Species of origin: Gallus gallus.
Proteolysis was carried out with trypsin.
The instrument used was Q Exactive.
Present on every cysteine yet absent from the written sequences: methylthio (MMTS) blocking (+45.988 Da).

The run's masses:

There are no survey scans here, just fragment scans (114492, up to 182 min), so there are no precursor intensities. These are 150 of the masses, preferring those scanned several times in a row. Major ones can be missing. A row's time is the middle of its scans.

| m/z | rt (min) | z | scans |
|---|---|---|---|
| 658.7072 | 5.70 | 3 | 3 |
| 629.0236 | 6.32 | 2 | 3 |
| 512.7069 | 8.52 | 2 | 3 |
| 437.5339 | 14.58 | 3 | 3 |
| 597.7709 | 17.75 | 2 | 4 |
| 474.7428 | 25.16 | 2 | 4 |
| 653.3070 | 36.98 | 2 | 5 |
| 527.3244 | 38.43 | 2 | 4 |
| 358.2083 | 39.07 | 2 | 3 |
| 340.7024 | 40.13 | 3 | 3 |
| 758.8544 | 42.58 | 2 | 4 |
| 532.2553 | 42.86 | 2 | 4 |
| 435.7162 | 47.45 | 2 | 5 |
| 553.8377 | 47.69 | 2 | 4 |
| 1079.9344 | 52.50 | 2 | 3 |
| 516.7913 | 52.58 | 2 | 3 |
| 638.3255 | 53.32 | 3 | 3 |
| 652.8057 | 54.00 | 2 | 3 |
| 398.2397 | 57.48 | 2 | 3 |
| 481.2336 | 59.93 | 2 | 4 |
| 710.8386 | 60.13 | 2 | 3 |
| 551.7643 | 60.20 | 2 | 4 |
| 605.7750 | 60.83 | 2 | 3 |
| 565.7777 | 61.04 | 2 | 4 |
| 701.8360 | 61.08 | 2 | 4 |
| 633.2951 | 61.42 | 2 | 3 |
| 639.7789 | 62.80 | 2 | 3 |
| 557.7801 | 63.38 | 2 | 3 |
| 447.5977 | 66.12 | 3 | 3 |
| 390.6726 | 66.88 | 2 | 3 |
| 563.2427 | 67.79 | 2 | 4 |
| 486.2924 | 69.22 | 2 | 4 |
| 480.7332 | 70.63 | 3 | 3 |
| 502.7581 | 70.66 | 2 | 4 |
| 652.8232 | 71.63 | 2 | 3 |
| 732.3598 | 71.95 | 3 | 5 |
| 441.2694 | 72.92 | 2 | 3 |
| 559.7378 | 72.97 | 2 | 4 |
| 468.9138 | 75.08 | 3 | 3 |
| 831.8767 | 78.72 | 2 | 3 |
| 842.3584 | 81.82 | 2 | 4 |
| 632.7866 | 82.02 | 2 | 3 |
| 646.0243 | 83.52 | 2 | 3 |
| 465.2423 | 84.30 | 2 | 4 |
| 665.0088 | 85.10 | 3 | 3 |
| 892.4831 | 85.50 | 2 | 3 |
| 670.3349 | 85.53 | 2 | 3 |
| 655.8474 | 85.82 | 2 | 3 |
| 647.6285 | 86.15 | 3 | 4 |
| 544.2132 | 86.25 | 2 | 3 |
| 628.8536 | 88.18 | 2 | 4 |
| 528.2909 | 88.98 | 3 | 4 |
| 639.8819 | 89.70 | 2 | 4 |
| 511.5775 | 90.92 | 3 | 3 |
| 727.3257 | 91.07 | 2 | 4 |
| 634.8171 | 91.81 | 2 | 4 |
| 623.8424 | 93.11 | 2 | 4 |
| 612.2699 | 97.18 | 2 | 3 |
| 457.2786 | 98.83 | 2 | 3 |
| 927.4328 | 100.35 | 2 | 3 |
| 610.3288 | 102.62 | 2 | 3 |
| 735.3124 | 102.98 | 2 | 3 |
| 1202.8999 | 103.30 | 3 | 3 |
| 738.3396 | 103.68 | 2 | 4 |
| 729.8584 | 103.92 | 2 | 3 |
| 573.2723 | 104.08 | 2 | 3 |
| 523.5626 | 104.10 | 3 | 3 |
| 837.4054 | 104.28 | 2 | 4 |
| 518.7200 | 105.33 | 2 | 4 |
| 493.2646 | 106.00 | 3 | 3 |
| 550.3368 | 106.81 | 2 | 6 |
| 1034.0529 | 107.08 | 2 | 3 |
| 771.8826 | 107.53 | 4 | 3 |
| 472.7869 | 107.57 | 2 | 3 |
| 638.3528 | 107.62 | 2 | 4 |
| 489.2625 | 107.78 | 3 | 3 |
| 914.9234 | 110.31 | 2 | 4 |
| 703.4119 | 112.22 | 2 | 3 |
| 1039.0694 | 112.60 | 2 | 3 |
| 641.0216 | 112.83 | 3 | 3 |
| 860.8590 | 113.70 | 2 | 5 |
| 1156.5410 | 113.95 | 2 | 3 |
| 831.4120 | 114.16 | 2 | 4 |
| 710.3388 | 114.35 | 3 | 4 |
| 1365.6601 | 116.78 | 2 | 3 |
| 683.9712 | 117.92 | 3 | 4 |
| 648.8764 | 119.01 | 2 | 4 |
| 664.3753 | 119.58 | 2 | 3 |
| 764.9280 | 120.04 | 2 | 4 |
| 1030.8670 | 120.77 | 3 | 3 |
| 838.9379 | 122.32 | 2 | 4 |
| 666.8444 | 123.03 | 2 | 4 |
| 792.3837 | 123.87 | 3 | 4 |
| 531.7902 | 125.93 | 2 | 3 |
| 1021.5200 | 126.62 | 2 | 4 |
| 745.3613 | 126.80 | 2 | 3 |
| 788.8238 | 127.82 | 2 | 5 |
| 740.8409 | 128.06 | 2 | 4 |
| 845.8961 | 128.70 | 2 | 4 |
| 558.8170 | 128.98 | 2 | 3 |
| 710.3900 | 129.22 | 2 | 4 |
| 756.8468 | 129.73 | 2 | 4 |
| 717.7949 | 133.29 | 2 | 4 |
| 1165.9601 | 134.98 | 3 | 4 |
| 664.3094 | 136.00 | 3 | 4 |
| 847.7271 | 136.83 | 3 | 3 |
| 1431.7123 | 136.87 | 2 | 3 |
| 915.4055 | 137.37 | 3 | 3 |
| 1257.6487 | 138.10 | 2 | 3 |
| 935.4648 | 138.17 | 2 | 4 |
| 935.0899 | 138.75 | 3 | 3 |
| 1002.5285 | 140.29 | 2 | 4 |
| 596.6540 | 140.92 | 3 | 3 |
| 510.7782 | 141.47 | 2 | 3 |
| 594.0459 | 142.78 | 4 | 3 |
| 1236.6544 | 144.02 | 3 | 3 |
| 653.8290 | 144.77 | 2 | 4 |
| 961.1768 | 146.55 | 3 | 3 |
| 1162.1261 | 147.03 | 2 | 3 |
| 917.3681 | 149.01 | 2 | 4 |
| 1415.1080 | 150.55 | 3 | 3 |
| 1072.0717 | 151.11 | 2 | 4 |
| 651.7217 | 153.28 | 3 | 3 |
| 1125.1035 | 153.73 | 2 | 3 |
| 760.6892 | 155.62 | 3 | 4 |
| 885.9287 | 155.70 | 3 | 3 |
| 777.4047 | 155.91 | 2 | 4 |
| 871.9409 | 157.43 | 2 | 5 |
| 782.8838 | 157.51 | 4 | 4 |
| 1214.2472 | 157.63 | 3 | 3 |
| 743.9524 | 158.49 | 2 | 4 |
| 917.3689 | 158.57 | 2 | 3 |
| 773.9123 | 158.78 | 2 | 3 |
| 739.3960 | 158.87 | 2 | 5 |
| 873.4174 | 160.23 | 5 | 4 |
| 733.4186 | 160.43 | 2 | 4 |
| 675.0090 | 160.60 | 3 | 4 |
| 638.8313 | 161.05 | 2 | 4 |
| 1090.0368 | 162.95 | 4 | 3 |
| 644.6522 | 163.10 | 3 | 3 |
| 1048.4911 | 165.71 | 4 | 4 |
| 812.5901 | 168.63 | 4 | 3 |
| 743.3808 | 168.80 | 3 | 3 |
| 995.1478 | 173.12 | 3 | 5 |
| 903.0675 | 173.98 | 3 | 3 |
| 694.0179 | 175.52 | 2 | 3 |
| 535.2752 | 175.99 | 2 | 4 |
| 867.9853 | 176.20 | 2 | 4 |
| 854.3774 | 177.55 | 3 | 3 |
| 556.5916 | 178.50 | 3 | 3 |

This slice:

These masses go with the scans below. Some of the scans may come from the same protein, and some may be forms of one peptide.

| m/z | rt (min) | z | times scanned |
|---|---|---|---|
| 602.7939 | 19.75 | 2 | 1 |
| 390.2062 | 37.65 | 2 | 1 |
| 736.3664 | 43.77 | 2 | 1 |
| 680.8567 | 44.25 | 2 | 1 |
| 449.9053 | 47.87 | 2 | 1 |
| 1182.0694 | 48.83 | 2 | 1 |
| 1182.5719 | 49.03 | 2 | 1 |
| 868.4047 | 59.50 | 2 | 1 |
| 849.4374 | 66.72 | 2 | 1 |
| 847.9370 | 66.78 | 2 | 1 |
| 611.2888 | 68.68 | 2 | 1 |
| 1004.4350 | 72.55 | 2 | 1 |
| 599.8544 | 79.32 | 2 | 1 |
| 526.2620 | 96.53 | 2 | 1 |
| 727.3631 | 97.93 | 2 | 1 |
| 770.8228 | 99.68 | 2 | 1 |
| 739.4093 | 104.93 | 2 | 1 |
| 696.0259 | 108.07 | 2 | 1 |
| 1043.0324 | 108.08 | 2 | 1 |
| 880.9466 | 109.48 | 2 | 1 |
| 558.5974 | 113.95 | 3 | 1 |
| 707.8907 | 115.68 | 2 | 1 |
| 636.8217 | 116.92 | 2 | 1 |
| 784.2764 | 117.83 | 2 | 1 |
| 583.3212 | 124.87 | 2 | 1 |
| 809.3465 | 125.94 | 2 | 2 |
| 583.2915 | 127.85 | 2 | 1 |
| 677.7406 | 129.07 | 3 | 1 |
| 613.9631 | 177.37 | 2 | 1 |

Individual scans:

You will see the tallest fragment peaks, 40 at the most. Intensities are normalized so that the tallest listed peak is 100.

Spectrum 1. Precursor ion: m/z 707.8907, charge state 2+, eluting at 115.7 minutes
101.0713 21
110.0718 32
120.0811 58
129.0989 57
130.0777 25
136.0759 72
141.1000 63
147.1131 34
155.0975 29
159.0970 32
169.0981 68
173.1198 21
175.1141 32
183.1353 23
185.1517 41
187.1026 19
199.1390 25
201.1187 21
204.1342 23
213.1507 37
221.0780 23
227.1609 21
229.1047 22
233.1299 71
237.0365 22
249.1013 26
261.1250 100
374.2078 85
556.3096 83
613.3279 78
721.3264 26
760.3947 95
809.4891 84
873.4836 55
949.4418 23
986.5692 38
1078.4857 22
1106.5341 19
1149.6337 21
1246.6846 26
Fragment ions: 261.1250 internal PY | 760.3947 y8 | 374.2078 internal PYL | 556.3096 y6 | 613.3279 y7 | 136.0759 imm Y | 233.1299 internal PY-CO | 169.0981 b2 | 141.1000 a2 | 120.0811 imm F | 873.4836 y9 | 986.5692 y10 | 147.1131 y1 | 1246.6846 y12 | 204.1342 y2 | 1149.6337 y11
Plausible peptides:
1) PAPYLIFGPPGTGK	0.99
Source protein: Putative helicase MOV-10 (MOV10, Q5ZKD7)

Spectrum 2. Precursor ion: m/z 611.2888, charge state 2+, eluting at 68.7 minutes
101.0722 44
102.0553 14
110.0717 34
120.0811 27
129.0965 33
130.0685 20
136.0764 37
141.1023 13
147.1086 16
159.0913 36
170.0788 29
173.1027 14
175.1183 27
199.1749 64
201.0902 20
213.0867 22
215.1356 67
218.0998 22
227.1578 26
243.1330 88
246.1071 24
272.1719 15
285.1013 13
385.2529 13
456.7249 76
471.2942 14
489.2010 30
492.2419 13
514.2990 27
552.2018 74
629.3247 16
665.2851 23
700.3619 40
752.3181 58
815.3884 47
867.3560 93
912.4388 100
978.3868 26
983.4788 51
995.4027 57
Fragment ions: 552.2018 y5 | 752.3181 y7 | 995.4027 y9 | 101.0722 imm Q | 489.2010 y9-H2O++ | 175.1183 y1 | 665.2851 y6
Plausible peptides:
1) ILQDSLGGNCR	0.99
Source protein: Kinesin-like protein (KIF5B, E1C3A1)

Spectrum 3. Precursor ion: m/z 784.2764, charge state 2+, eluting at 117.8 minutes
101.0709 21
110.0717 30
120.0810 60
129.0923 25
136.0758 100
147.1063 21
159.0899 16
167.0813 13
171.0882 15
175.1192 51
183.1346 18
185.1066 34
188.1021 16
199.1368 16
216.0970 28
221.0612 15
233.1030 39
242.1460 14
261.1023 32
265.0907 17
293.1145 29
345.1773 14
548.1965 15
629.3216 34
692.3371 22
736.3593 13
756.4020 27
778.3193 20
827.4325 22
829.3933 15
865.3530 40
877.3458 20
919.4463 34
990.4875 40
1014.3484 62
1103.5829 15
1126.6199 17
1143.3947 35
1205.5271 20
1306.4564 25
Fragment ions: 136.0758 imm Y | 1014.3484 y8 | 175.1192 y1 | 865.3530 y7 | 1143.3947 y9 | 629.3216 y5 | 1306.4564 y10 | 778.3193 y6
Plausible peptides:
1) EMYECSCPELDR isolated at M+1	0.99
Source protein: N-acetylgalactosamine kinase (RCJMB04_1i18, Q5ZMN7)

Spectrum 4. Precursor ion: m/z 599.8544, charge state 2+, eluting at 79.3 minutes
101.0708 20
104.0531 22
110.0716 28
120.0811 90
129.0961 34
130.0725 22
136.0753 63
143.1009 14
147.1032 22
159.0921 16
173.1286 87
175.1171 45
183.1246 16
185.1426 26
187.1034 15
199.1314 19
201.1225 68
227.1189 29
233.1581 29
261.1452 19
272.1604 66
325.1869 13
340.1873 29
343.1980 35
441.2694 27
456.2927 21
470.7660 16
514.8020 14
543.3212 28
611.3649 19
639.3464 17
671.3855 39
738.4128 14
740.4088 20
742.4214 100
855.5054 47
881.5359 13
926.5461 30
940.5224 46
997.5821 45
Fragment ions: 742.4214 b8 | 173.1286 a2 | 201.1225 b2 | 272.1604 b3 | 855.5054 y8 | 175.1171 y1 | 997.5821 y10 | 671.3855 y6 | 343.1980 b4 | 926.5461 y9 | 543.3212 y5 | 456.2927 y4 | 101.0708 imm Q | 325.1869 b4-H2O
Plausible peptides:
1) SIAAIAQSPLAR isolated at M+1	0.99
Source protein: Putative helicase MOV-10 (MOV10, Q5ZKD7)

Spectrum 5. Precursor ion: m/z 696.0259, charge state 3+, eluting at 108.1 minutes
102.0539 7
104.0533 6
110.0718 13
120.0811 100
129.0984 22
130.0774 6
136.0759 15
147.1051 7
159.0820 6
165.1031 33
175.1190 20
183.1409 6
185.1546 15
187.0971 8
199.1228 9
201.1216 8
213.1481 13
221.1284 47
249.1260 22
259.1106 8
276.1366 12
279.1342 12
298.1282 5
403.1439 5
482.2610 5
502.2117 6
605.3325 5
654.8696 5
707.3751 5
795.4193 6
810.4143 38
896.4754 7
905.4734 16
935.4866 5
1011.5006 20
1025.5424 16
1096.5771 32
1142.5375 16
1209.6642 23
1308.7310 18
Fragment ions: 120.0811 imm F | 810.4143 y6 | 1096.5771 y9 | 1209.6642 y10 | 175.1190 y1 | 1308.7310 y11 | 905.4734 y16++ | 1025.5424 y8 | 136.0759 imm Y | 276.1366 b2 | 259.1106 b2-NH3 | 201.1216 internal TV | 896.4754 y16-H2O++ | 102.0539 imm E | 605.3325 y10++ | 403.1439 internal GEDT | 654.8696 y11++
Plausible peptides:
1) FQGEDTVVIASKPYIFDR isolated at M+1	0.90
Source protein: Kinesin-like protein (KIF5B, E1C3A1)

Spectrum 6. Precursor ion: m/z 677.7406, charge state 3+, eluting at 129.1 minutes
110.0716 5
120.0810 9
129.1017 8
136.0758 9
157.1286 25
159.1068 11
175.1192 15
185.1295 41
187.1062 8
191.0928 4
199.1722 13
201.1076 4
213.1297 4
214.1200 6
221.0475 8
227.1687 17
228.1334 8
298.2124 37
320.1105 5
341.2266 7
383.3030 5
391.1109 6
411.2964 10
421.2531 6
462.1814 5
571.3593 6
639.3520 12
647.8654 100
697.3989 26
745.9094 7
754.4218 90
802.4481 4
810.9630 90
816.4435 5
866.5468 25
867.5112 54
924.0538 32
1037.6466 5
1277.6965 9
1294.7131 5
Fragment ions: 647.8654 y12++ | 810.9630 y15++ | 754.4218 y14++ | 867.5112 y16++ | 185.1295 b2 | 298.2124 b3 | 924.0538 y17++ | 697.3989 y13++ | 175.1192 y1 | 639.3520 y12-NH3++ | 411.2964 b4 | 1277.6965 y12-NH3 | 187.1062 internal SV | 228.1334 internal LN | 745.9094 y14-NH3++ | 571.3593 y5 | 421.2531 y7++ | 214.1200 internal NV | 1294.7131 y12 | 383.3030 a4 | 802.4481 y15-NH3++
Plausible peptides:
1) ALLLLNVPGVAENRPSVLR	0.99
Source protein: Putative helicase MOV-10 (MOV10, Q5ZKD7)

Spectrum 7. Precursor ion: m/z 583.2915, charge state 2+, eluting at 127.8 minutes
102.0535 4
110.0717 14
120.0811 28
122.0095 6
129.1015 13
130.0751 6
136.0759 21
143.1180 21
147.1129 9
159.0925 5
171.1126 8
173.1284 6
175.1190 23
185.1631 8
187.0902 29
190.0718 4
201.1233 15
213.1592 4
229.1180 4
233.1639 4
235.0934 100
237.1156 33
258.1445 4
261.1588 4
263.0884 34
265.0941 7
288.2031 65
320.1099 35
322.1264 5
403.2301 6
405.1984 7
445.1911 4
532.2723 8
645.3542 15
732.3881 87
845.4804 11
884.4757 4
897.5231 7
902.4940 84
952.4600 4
Fragment ions: 235.0934 a2 | 732.3881 y6 | 902.4940 y8 | 288.2031 y2 | 320.1099 b3 | 263.0884 b2 | 175.1190 y1 | 143.1180 internal LG-CO | 201.1233 internal IS | 645.3542 y5 | 845.4804 y7 | 532.2723 y4 | 171.1126 internal LG | 173.1284 internal IS-CO | 403.2301 y3 | 122.0095 a1 | 884.4757 y8-H2O | 258.1445 internal GIS | 229.1180 internal DL | 445.1911 internal SLED | 102.0535 imm E
Plausible peptides:
1) CLGISLEDLR isolated at M+1	0.99
Source protein: N-acetylgalactosamine kinase (RCJMB04_1i18, Q5ZMN7)

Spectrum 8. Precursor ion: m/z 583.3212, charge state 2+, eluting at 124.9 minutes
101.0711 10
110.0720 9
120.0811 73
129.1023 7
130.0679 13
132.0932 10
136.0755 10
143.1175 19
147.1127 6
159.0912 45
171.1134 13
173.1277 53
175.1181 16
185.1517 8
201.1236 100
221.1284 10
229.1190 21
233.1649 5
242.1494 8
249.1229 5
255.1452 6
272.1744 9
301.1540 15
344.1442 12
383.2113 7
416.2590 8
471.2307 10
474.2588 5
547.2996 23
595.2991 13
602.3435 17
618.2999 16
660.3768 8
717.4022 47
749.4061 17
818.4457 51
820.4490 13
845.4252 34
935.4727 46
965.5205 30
Fragment ions: 201.1236 b2 | 120.0811 imm F | 173.1277 a2 | 818.4457 y7 | 717.4022 y6 | 965.5205 y8 | 547.2996 y4 | 143.1175 internal GI-CO | 175.1181 y1 | 171.1134 internal GI | 221.1284 internal FT-CO | 101.0711 imm Q | 272.1744 y2 | 660.3768 y5 | 383.2113 y3-NH3 | 255.1452 y2-NH3 | 249.1229 internal FT | 474.2588 y8-H2O++
Plausible peptides:
1) SLFTGIFQPR	0.99
Source protein: Putative helicase MOV-10 (MOV10, Q5ZKD7)

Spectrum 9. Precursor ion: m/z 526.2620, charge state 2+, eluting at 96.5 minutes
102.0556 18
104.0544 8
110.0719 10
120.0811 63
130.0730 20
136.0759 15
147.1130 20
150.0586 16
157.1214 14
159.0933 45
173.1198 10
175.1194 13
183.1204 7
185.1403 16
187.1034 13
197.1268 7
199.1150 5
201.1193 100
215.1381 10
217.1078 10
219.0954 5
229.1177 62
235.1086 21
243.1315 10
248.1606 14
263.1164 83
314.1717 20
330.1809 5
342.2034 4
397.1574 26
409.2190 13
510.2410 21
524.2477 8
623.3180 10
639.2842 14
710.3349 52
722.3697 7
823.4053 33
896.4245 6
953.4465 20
Fragment ions: 229.1177 b2 | 823.4053 y7 | 397.1574 y3 | 510.2410 y4 | 147.1130 y1 | 314.1717 internal ELA | 102.0556 imm E | 639.2842 y5 | 248.1606 y2 | 342.2034 b3
Plausible peptides:
1) VELAEICTK	0.99
Source protein: N-acetylgalactosamine kinase (RCJMB04_1i18, Q5ZMN7)
Probably co-isolated: VGWSVDFSR/2 at m/z 526.76, with 175.1194 y1 | 409.2190 y3 | 524.2477 y4 | 623.3180 y5 | 896.4245 y7 | 953.4465 y8

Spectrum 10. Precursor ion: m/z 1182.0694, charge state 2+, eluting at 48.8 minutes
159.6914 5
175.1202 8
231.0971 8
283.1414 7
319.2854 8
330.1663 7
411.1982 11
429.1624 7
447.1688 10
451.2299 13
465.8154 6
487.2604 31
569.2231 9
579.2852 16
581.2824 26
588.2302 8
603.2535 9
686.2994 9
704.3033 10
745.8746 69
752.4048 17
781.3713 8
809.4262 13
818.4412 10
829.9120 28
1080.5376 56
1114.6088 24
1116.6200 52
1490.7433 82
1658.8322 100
Fragment ions: 1658.8322 y17 | 1490.7433 y15 | 745.8746 y15++ | 1080.5376 y11 | 487.2604 y4 | 829.9120 y17++ | 752.4048 y7 | 579.2852 internal PAPGQQ | 451.2299 internal PAPGQ | 809.4262 y8 | 411.1982 internal PGQQ | 447.1688 b4 | 704.3033 b7 | 686.2994 b7-H2O | 231.0971 internal TE | 175.1202 y1 | 429.1624 b4-H2O | 330.1663 internal TEV | 283.1414 internal PGQ
Plausible peptides:
1) TDTEVSAPAPGQQPSSGPPAPQSR isolated at M+1	0.90
Source protein: Putative helicase MOV-10 (MOV10, Q5ZKD7)

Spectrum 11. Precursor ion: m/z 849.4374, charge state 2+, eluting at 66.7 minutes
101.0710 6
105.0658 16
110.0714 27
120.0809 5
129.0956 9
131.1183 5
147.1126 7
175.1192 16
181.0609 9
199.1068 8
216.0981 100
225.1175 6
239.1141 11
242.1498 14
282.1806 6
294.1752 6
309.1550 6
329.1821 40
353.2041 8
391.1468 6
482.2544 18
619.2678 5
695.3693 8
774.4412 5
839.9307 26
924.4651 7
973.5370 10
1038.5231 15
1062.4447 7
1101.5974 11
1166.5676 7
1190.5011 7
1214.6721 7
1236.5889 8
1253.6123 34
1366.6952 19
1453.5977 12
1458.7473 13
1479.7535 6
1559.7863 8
Fragment ions: 216.0981 b2 | 329.1821 b3 | 1253.6123 y11 | 1366.6952 y12 | 482.2544 y4 | 1038.5231 y9 | 242.1498 internal QI | 1236.5889 y11-NH3 | 695.3693 y6 | 147.1126 y1 | 1166.5676 y10 | 924.4651 y8 | 101.0710 imm Q | 1479.7535 y13 | 120.0809 imm F
Plausible peptides:
1) SQILSQNTQNVSTFK isolated at M+3	0.90
Source protein: N-acetylgalactosamine kinase (RCJMB04_1i18, Q5ZMN7)

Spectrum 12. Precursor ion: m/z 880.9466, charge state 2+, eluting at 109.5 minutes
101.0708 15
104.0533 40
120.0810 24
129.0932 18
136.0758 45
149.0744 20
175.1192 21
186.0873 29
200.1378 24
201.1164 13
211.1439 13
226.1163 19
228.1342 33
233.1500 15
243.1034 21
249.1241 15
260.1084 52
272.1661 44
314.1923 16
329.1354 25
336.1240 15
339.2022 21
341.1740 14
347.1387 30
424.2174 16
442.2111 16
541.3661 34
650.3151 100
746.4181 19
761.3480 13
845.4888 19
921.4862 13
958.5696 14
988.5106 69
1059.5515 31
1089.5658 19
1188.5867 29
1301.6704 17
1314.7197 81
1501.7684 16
Fragment ions: 650.3151 y5 | 988.5106 y8 | 260.1084 b2 | 136.0758 imm Y | 104.0533 imm M | 1059.5515 y9 | 347.1387 b3 | 1188.5867 y10 | 339.2022 internal PLQ | 1301.6704 y11 | 424.2174 y3 | 442.2111 b4-H2O | 1501.7684 y13 | 101.0708 imm Q | 761.3480 y6-NH3 | 211.1439 internal PL
Plausible peptides:
1) MQSLLEAPLQPENYK	0.99
Source protein: Putative helicase MOV-10 (MOV10, Q5ZKD7)

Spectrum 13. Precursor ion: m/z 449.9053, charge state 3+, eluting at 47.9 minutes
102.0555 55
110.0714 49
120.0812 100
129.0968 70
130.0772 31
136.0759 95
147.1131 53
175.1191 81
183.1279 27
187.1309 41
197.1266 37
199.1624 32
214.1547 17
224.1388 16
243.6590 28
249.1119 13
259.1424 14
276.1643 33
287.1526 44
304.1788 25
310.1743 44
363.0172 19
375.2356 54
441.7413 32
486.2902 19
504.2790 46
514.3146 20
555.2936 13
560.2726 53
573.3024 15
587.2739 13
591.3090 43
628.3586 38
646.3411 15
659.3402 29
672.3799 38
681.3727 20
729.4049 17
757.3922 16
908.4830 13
Fragment ions: 120.0812 imm F | 175.1191 y1 | 102.0555 imm E | 375.2356 y3 | 504.2790 y4 | 287.1526 b2-NH3 | 591.3090 y5 | 628.3586 b5 | 276.1643 y2 | 304.1788 b2 | 514.3146 b4 | 729.4049 a6 | 757.3922 b6 | 573.3024 y5-H2O | 259.1424 y2-NH3
Plausible peptides:
1) FRPLNESEVTR	0.99
Source protein: Kinesin-like protein (KIF5B, E1C3A1)

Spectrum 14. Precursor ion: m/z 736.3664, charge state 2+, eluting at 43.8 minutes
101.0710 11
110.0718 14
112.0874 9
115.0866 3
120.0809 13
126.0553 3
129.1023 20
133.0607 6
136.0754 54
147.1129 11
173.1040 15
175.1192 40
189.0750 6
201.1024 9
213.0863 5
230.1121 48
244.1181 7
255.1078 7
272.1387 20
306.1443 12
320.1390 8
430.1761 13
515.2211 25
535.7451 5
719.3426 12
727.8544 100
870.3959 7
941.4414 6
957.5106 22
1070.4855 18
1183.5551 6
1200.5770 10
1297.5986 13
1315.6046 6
Fragment ions: 727.8544 prec-NH3++ | 175.1192 y1 | 515.2211 b4 | 957.5106 y8 | 272.1387 b2 | 1070.4855 b9 | 1297.5986 b11 | 101.0710 imm Q | 1200.5770 y10 | 112.0874 imm R-NH3 | 870.3959 b7 | 255.1078 b2-NH3 | 1315.6046 y11 | 941.4414 b8 | 1183.5551 b10 | 535.7451 b9++
Plausible peptides:
1) RDQDNLQAELNR	0.99
Source protein: Kinesin-like protein (KIF5B, E1C3A1)

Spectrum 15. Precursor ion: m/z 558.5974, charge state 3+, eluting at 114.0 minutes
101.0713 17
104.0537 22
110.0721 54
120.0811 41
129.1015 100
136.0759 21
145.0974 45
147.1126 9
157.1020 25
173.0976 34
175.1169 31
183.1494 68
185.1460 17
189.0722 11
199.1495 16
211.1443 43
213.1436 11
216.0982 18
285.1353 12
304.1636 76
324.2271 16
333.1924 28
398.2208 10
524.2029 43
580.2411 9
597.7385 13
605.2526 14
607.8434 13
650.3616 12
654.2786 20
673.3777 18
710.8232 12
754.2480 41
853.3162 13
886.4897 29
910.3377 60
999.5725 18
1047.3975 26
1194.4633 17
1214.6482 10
Fragment ions: 129.1015 a2 | 304.1636 y2 | 183.1494 internal PI-CO | 910.3377 y8 | 110.0721 imm H | 524.2029 y9++ | 211.1443 internal PI | 120.0811 imm F | 754.2480 y6 | 175.1169 y1 | 1047.3975 y9 | 654.2786 y11++ | 1194.4633 y10 | 324.2271 internal PII | 605.2526 y5 | 853.3162 y7 | 597.7385 y10++ | 710.8232 y12++ | 285.1353 internal FH | 398.2208 internal IFH
Plausible peptides:
1) GVPIIFHGVCGEDER	0.99
Source protein: Putative helicase MOV-10 (MOV10, Q5ZKD7)

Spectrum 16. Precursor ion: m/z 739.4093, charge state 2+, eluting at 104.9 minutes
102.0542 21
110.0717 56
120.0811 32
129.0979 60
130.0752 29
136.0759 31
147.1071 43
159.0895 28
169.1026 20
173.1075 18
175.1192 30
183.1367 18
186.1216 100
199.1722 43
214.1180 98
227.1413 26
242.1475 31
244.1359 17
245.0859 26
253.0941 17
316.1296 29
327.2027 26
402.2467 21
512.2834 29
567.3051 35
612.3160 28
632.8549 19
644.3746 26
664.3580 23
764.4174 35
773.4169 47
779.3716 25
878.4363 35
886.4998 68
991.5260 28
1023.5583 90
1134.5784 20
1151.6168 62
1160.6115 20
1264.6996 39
Fragment ions: 186.1216 a2 | 214.1180 b2 | 1023.5583 y8 | 886.4998 y7 | 1151.6168 y9 | 110.0717 imm H | 773.4169 y6 | 1264.6996 y10 | 567.3051 y9-H2O++ | 175.1192 y1 | 512.2834 y8++ | 327.2027 b3 | 644.3746 y5 | 102.0542 imm E | 402.2467 y3 | 632.8549 y10++
Plausible peptides:
1) NVIQHLELELNR	0.99
Source protein: a variant or close relative of Kinesin-like protein (KIF5B, E1C3A1)

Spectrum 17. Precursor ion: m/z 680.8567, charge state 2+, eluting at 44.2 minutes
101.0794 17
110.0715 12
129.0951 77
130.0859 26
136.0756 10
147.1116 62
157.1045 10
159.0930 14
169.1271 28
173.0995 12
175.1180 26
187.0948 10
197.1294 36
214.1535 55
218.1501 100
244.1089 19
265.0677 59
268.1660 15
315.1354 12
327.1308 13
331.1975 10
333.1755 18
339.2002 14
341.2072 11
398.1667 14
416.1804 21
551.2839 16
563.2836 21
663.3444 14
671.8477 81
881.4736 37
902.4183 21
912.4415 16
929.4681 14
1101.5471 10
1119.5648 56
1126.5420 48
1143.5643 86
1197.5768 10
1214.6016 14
Fragment ions: 218.1501 y2 | 1143.5643 b10 | 671.8477 prec-H2O++ | 147.1116 y1 | 1119.5648 y10 | 214.1535 a2 | 1126.5420 b10-NH3 | 130.0859 y1-NH3 | 563.2836 b10-H2O++ | 333.1755 y3 | 551.2839 y10-H2O++ | 912.4415 b8-NH3 | 1214.6016 b11 | 929.4681 b8 | 1197.5768 b11-NH3 | 1101.5471 y10-H2O
Plausible peptides:
1) QISSLRDEVDAK	0.90
Source protein: Kinesin-like protein (KIF5B, E1C3A1)

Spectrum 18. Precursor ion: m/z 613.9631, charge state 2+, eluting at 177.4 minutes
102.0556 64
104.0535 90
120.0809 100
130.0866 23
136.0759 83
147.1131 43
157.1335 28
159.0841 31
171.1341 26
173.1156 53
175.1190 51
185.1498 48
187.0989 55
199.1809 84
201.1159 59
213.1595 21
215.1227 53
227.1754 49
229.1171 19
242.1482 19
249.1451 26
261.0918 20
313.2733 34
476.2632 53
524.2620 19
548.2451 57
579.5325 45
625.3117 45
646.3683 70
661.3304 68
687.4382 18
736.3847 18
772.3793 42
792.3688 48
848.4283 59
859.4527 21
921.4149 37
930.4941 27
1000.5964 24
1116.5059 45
Fragment ions: -
Plausible peptides: unassigned
A peptide near this m/z would explain some peaks: RFDEIMEASDGIMVAR/3 at m/z 613.96, with 175.1190 y1 | 476.2632 y4 | 548.2451 b4 | 646.3683 y6 | 661.3304 b5 | 792.3688 b6 | 848.4283 y8 | 921.4149 b7

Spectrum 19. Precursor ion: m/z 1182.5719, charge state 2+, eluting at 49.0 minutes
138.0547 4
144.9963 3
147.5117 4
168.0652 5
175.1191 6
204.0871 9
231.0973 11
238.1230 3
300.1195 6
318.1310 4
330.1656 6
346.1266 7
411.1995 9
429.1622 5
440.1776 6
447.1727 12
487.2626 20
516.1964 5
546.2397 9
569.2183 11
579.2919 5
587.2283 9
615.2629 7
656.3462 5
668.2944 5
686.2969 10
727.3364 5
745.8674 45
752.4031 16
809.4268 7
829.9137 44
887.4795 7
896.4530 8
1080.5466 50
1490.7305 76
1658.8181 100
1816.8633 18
Fragment ions: 1658.8181 y17 | 1490.7305 y15 | 1080.5466 y11 | 745.8674 y15++ | 829.9137 y17++ | 487.2626 y4 | 1816.8633 y19 | 752.4031 y7 | 447.1727 b4 | 231.0973 internal TE | 686.2969 b7-H2O | 546.2397 b5 | 411.1995 internal PGQQ | 896.4530 y9 | 615.2629 b6-H2O | 346.1266 internal DTE | 809.4268 y8 | 175.1191 y1 | 330.1656 internal TEV | 300.1195 b3-H2O | 429.1622 b4-H2O | 318.1310 b3
Plausible peptides:
1) TDTEVSAPAPGQQPSSGPPAPQSR isolated at M+2	0.90
Source protein: Putative helicase MOV-10 (MOV10, Q5ZKD7)

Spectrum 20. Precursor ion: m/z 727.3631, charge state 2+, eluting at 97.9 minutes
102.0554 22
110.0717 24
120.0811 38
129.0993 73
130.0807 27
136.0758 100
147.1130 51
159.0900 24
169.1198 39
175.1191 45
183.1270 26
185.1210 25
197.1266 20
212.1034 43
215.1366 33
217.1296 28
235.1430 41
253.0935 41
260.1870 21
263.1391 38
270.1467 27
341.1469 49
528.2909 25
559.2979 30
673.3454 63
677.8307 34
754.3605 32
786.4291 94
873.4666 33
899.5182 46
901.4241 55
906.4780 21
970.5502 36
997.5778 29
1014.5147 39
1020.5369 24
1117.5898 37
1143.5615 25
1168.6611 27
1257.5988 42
Fragment ions: 136.0758 imm Y | 901.4241 y7 | 147.1130 y1 | 341.1469 internal PNE | 1257.5988 y10 | 1014.5147 y8 | 120.0811 imm F | 677.8307 y11++ | 754.3605 y6 | 1143.5615 y9 | 102.0554 imm E | 197.1266 b2
Plausible peptides:
1) VPNELFYDSELK	0.99
Source protein: Putative helicase MOV-10 (MOV10, Q5ZKD7)

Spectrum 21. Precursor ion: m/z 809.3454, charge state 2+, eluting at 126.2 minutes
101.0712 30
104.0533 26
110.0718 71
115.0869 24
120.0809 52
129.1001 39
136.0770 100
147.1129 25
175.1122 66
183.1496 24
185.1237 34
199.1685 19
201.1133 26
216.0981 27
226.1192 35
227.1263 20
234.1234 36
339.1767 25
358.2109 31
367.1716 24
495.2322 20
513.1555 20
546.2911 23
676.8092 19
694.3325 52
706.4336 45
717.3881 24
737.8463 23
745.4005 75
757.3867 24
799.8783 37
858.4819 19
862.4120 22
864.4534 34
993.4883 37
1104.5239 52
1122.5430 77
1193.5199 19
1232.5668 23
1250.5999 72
Fragment ions: 136.0770 imm Y | 120.0809 imm F | 234.1234 a2 | 757.3867 y6 | 1193.5199 y9
Plausible peptides:
1) NFYCTWEELPNR	0.60
Source protein: Putative helicase MOV-10 (MOV10, Q5ZKD7), if the peptide is right

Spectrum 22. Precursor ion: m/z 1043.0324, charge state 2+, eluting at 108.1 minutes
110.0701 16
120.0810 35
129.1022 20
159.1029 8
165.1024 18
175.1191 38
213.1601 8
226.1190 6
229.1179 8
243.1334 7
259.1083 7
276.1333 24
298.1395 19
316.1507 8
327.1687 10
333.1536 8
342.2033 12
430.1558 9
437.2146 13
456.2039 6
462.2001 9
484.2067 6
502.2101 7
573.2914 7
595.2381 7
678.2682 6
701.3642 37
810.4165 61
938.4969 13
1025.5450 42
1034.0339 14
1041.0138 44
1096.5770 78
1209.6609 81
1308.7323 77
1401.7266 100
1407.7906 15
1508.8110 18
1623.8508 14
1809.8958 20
Fragment ions: 1209.6609 y10 | 1096.5770 y9 | 1308.7323 y11 | 810.4165 y6 | 1025.5450 y8 | 175.1191 y1 | 120.0810 imm F | 276.1333 b2 | 298.1395 internal DTV-H2O | 1407.7906 y12 | 1623.8508 y14 | 1034.0339 prec-H2O++ | 938.4969 y7 | 437.2146 y3 | 430.1558 internal QGED | 462.2001 b4 | 213.1601 internal VI | 316.1507 internal DTV | 333.1536 b3 | 259.1083 b2-NH3 | 678.2682 b6
Plausible peptides:
1) FQGEDTVVIASKPYIFDR	0.99
Source protein: Kinesin-like protein (KIF5B, E1C3A1)

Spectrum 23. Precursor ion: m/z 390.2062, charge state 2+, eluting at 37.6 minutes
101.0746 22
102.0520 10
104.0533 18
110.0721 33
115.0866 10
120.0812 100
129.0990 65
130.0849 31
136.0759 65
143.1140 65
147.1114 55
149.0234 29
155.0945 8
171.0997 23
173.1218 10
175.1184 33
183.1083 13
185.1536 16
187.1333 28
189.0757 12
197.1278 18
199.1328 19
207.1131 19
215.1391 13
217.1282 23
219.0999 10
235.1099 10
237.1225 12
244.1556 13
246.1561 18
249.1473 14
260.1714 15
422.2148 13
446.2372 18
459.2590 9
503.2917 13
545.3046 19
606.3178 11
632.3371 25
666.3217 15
Fragment ions: 120.0812 imm F | 175.1184 y1 | 632.3371 y6 | 545.3046 y5 | 207.1131 a2 | 246.1561 y2 | 446.2372 y4 | 235.1099 b2
Plausible peptides:
1) FSVAEAR	0.99
Source protein: Putative helicase MOV-10 (MOV10, Q5ZKD7)

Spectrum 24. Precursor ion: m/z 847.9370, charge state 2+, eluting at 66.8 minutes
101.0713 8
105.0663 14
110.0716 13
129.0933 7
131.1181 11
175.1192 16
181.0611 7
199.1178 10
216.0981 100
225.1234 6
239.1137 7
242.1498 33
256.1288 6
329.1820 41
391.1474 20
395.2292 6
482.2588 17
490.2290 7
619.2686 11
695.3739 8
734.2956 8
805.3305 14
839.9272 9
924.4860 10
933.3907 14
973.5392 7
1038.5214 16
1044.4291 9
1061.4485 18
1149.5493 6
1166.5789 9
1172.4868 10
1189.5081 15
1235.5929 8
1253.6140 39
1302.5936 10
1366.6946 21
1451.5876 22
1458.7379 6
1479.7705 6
Fragment ions: 216.0981 b2 | 329.1820 b3 | 1253.6140 y11 | 242.1498 internal QI | 1366.6946 y12 | 482.2588 y4 | 1038.5214 y9 | 924.4860 y8 | 1166.5789 y10 | 101.0713 imm Q | 1235.5929 y11-H2O | 695.3739 y6 | 1149.5493 y10-NH3 | 1479.7705 y13 | 395.2292 y3
Plausible peptides:
1) SQILSQNTQNVSTFK	0.99
Source protein: N-acetylgalactosamine kinase (RCJMB04_1i18, Q5ZMN7)

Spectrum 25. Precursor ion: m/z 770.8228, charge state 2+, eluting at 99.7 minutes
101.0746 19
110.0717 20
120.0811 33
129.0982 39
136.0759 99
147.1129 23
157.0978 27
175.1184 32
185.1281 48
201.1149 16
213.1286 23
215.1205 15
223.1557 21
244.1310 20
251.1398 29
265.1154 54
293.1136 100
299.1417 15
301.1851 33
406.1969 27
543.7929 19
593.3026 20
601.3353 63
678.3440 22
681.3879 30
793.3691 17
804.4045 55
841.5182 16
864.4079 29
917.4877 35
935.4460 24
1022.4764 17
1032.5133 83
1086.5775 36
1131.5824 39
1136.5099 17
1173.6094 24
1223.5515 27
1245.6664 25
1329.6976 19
Fragment ions: 175.1184 y1 | 864.4079 y7 | 1223.5515 y11 | 935.4460 y8 | 678.3440 y5 | 1022.4764 y9 | 793.3691 y6 | 1136.5099 y10
Plausible peptides:
1) CAPSNSAADLLCQR	0.90
Source protein: Putative helicase MOV-10 (MOV10, Q5ZKD7)

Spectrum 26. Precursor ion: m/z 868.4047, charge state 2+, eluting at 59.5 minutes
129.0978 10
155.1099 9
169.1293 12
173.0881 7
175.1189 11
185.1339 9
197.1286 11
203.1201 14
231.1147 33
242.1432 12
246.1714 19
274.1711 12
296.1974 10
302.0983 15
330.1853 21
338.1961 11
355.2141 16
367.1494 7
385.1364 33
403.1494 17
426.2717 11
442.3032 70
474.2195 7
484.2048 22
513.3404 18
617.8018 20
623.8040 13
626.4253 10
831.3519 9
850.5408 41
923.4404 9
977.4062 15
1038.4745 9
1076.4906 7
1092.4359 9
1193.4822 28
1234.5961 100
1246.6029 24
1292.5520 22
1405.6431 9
Fragment ions: 1234.5961 y10 | 385.1364 b4-H2O | 484.2048 b5-H2O | 617.8018 y10++ | 403.1494 b4 | 302.0983 b3 | 296.1974 internal VPV | 1038.4745 y8 | 923.4404 y7
Plausible peptides:
1) N(deam)GETVPVDEQFDKEK	0.90
Source protein: Kinesin-like protein (KIF5B, E1C3A1)

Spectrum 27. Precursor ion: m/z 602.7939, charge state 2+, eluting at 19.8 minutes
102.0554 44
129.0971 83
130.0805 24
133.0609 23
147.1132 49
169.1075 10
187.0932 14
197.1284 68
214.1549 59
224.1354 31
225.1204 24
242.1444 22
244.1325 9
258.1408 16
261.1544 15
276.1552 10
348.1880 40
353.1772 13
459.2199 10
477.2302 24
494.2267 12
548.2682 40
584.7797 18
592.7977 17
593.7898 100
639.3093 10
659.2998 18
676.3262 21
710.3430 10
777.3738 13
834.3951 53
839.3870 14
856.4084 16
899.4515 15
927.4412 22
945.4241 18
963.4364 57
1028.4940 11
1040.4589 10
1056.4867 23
Fragment ions: 593.7898 prec-H2O++ | 214.1549 a2 | 963.4364 y9 | 834.3951 y8 | 147.1132 y1 | 102.0554 imm E | 348.1880 y3 | 548.2682 y5 | 225.1204 b2-NH3 | 477.2302 y4 | 676.3262 y6 | 945.4241 y9-H2O | 659.2998 y6-NH3 | 261.1544 y2 | 839.3870 b8-H2O | 777.3738 y7 | 710.3430 b7-H2O | 1040.4589 b10-H2O | 639.3093 b6-H2O | 459.2199 y4-H2O | 244.1325 y2-NH3
Plausible peptides:
1) QLEGTQAESNK	0.99
Source protein: Kinesin-like protein (KIF5B, E1C3A1)

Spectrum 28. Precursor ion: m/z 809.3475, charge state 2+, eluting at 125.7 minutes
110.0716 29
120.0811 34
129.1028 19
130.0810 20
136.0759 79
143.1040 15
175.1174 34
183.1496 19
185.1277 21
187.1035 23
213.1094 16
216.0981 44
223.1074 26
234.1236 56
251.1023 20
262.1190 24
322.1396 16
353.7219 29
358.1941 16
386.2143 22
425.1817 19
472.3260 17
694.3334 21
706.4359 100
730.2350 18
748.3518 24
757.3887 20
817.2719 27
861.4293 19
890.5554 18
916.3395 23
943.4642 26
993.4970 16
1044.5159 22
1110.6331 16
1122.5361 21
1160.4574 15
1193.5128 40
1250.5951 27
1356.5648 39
Fragment ions: 136.0759 imm Y | 234.1236 a2 | 1193.5128 y9 | 1356.5648 y10 | 175.1174 y1 | 120.0811 imm F | 943.4642 y7 | 262.1190 b2 | 1044.5159 y8 | 386.2143 y3 | 757.3887 y6 | 425.1817 b3
Plausible peptides:
1) NFYCTWEELPNR	0.99
Source protein: Putative helicase MOV-10 (MOV10, Q5ZKD7)

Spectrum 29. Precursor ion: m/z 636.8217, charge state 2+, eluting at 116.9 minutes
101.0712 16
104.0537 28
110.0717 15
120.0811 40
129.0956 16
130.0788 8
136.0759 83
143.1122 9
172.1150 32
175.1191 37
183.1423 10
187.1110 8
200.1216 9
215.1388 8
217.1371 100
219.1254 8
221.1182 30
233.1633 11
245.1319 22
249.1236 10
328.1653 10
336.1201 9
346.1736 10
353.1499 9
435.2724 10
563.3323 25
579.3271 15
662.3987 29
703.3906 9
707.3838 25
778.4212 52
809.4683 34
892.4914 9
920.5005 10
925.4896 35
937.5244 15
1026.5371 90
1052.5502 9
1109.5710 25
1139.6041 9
Fragment ions: 136.0759 imm Y | 120.0811 imm F | 175.1191 y1 | 809.4683 y6 | 662.3987 y5 | 1109.5710 y9 | 563.3323 y4 | 101.0712 imm Q | 937.5244 y7 | 435.2724 y3 | 920.5005 y7-NH3 | 1052.5502 y8 | 336.1201 b3
Plausible peptides:
1) YGDQFVQFLR	0.99
Source protein: Putative helicase MOV-10 (MOV10, Q5ZKD7)
Probably co-isolated: MITFAQYLQR/2 at m/z 635.83, with 245.1319 b2 | 579.3271 y4 | 707.3838 y5 | 778.4212 y6 | 925.4896 y7 | 1026.5371 y8

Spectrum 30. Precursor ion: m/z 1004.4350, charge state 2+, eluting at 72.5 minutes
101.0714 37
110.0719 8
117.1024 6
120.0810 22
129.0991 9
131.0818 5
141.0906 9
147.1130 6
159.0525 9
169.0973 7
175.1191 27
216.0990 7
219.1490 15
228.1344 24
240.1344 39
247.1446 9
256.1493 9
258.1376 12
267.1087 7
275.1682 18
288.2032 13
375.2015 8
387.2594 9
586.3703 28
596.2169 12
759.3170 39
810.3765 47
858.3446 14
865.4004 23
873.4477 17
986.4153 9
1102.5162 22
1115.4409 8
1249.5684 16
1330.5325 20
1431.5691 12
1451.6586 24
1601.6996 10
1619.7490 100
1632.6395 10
Fragment ions: 101.0714 imm Q | 120.0810 imm F | 1330.5325 y11 | 219.1490 a2 | 858.3446 y7 | 1431.5691 y12 | 596.2169 y5 | 1632.6395 y14 | 986.4153 y8 | 247.1446 b2 | 375.2015 b3 | 1115.4409 y9 | 147.1130 y1
Plausible peptides:
1) VFQSNTSQEQVYNDCAK isolated at M+1	0.99
Source protein: Kinesin-like protein (KIF5B, E1C3A1)

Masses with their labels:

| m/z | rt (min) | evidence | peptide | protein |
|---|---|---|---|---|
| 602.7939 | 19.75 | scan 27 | QLEGTQAESNK | KIF5B |
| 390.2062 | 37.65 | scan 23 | FSVAEAR | MOV10 |
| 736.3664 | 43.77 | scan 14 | RDQDNLQAELNR | KIF5B |
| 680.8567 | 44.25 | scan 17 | QISSLRDEVDAK | KIF5B |
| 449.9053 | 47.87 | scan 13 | FRPLNESEVTR | KIF5B |
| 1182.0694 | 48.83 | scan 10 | TDTEVSAPAPGQQPSSGPPAPQSR isolated at M+1 | MOV10 |
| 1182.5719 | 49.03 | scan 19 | TDTEVSAPAPGQQPSSGPPAPQSR isolated at M+2 | MOV10 |
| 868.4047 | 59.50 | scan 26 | N(deam)GETVPVDEQFDKEK | KIF5B |
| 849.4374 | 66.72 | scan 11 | SQILSQNTQNVSTFK isolated at M+3 | N-acetylgalactosamine kinase (Q5ZMN7) |
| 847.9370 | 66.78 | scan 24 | SQILSQNTQNVSTFK | N-acetylgalactosamine kinase (Q5ZMN7) |
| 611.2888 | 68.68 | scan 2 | ILQDSLGGNCR | KIF5B |
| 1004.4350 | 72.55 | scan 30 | VFQSNTSQEQVYNDCAK isolated at M+1 | KIF5B |
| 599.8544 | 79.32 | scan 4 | SIAAIAQSPLAR isolated at M+1 | MOV10 |
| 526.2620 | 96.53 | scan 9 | VELAEICTK | N-acetylgalactosamine kinase (Q5ZMN7) |
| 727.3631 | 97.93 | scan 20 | VPNELFYDSELK | MOV10 |
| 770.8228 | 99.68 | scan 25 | CAPSNSAADLLCQR | MOV10 |
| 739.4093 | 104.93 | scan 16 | NVIQHLELELNR | a variant or close relative of KIF5B |
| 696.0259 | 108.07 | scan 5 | FQGEDTVVIASKPYIFDR isolated at M+1 | KIF5B |
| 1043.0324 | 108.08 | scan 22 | FQGEDTVVIASKPYIFDR | KIF5B |
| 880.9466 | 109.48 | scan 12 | MQSLLEAPLQPENYK | MOV10 |
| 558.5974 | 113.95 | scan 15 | GVPIIFHGVCGEDER | MOV10 |
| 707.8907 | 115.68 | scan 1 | PAPYLIFGPPGTGK | MOV10 |
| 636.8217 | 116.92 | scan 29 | YGDQFVQFLR | MOV10 |
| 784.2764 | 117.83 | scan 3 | EMYECSCPELDR isolated at M+1 | N-acetylgalactosamine kinase (Q5ZMN7) |
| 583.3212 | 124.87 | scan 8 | SLFTGIFQPR | MOV10 |
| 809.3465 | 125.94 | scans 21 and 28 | NFYCTWEELPNR | MOV10 |
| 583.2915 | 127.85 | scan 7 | CLGISLEDLR isolated at M+1 | N-acetylgalactosamine kinase (Q5ZMN7) |
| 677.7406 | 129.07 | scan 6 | ALLLLNVPGVAENRPSVLR | MOV10 |
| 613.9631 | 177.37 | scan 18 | unknown | - |

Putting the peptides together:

- Scans 1, 4, 6, 8, 10, 12, 15, 19, 20, 23, 25, 28 and 29: 12 peptides of Putative helicase MOV-10 (MOV10, Q5ZKD7). These scans cover residues 4-10, 12-21, 93-116, 238-249, 320-334, 367-385, 474-483, 509-522, 545-558, 736-747 and 758-784 of its 967 residues. Scan 21 may belong here too.
- Scans 2, 5, 13, 14, 16, 17, 22, 26, 27 and 30: 9 peptides of Kinesin-like protein (KIF5B, E1C3A1) or of its close relatives.
- Scans 3, 7, 9, 11 and 24: 4 peptides of N-acetylgalactosamine kinase (RCJMB04_1i18, Q5ZMN7). These scans cover residues 169-177, 303-327 and 373-384 of its 458 residues.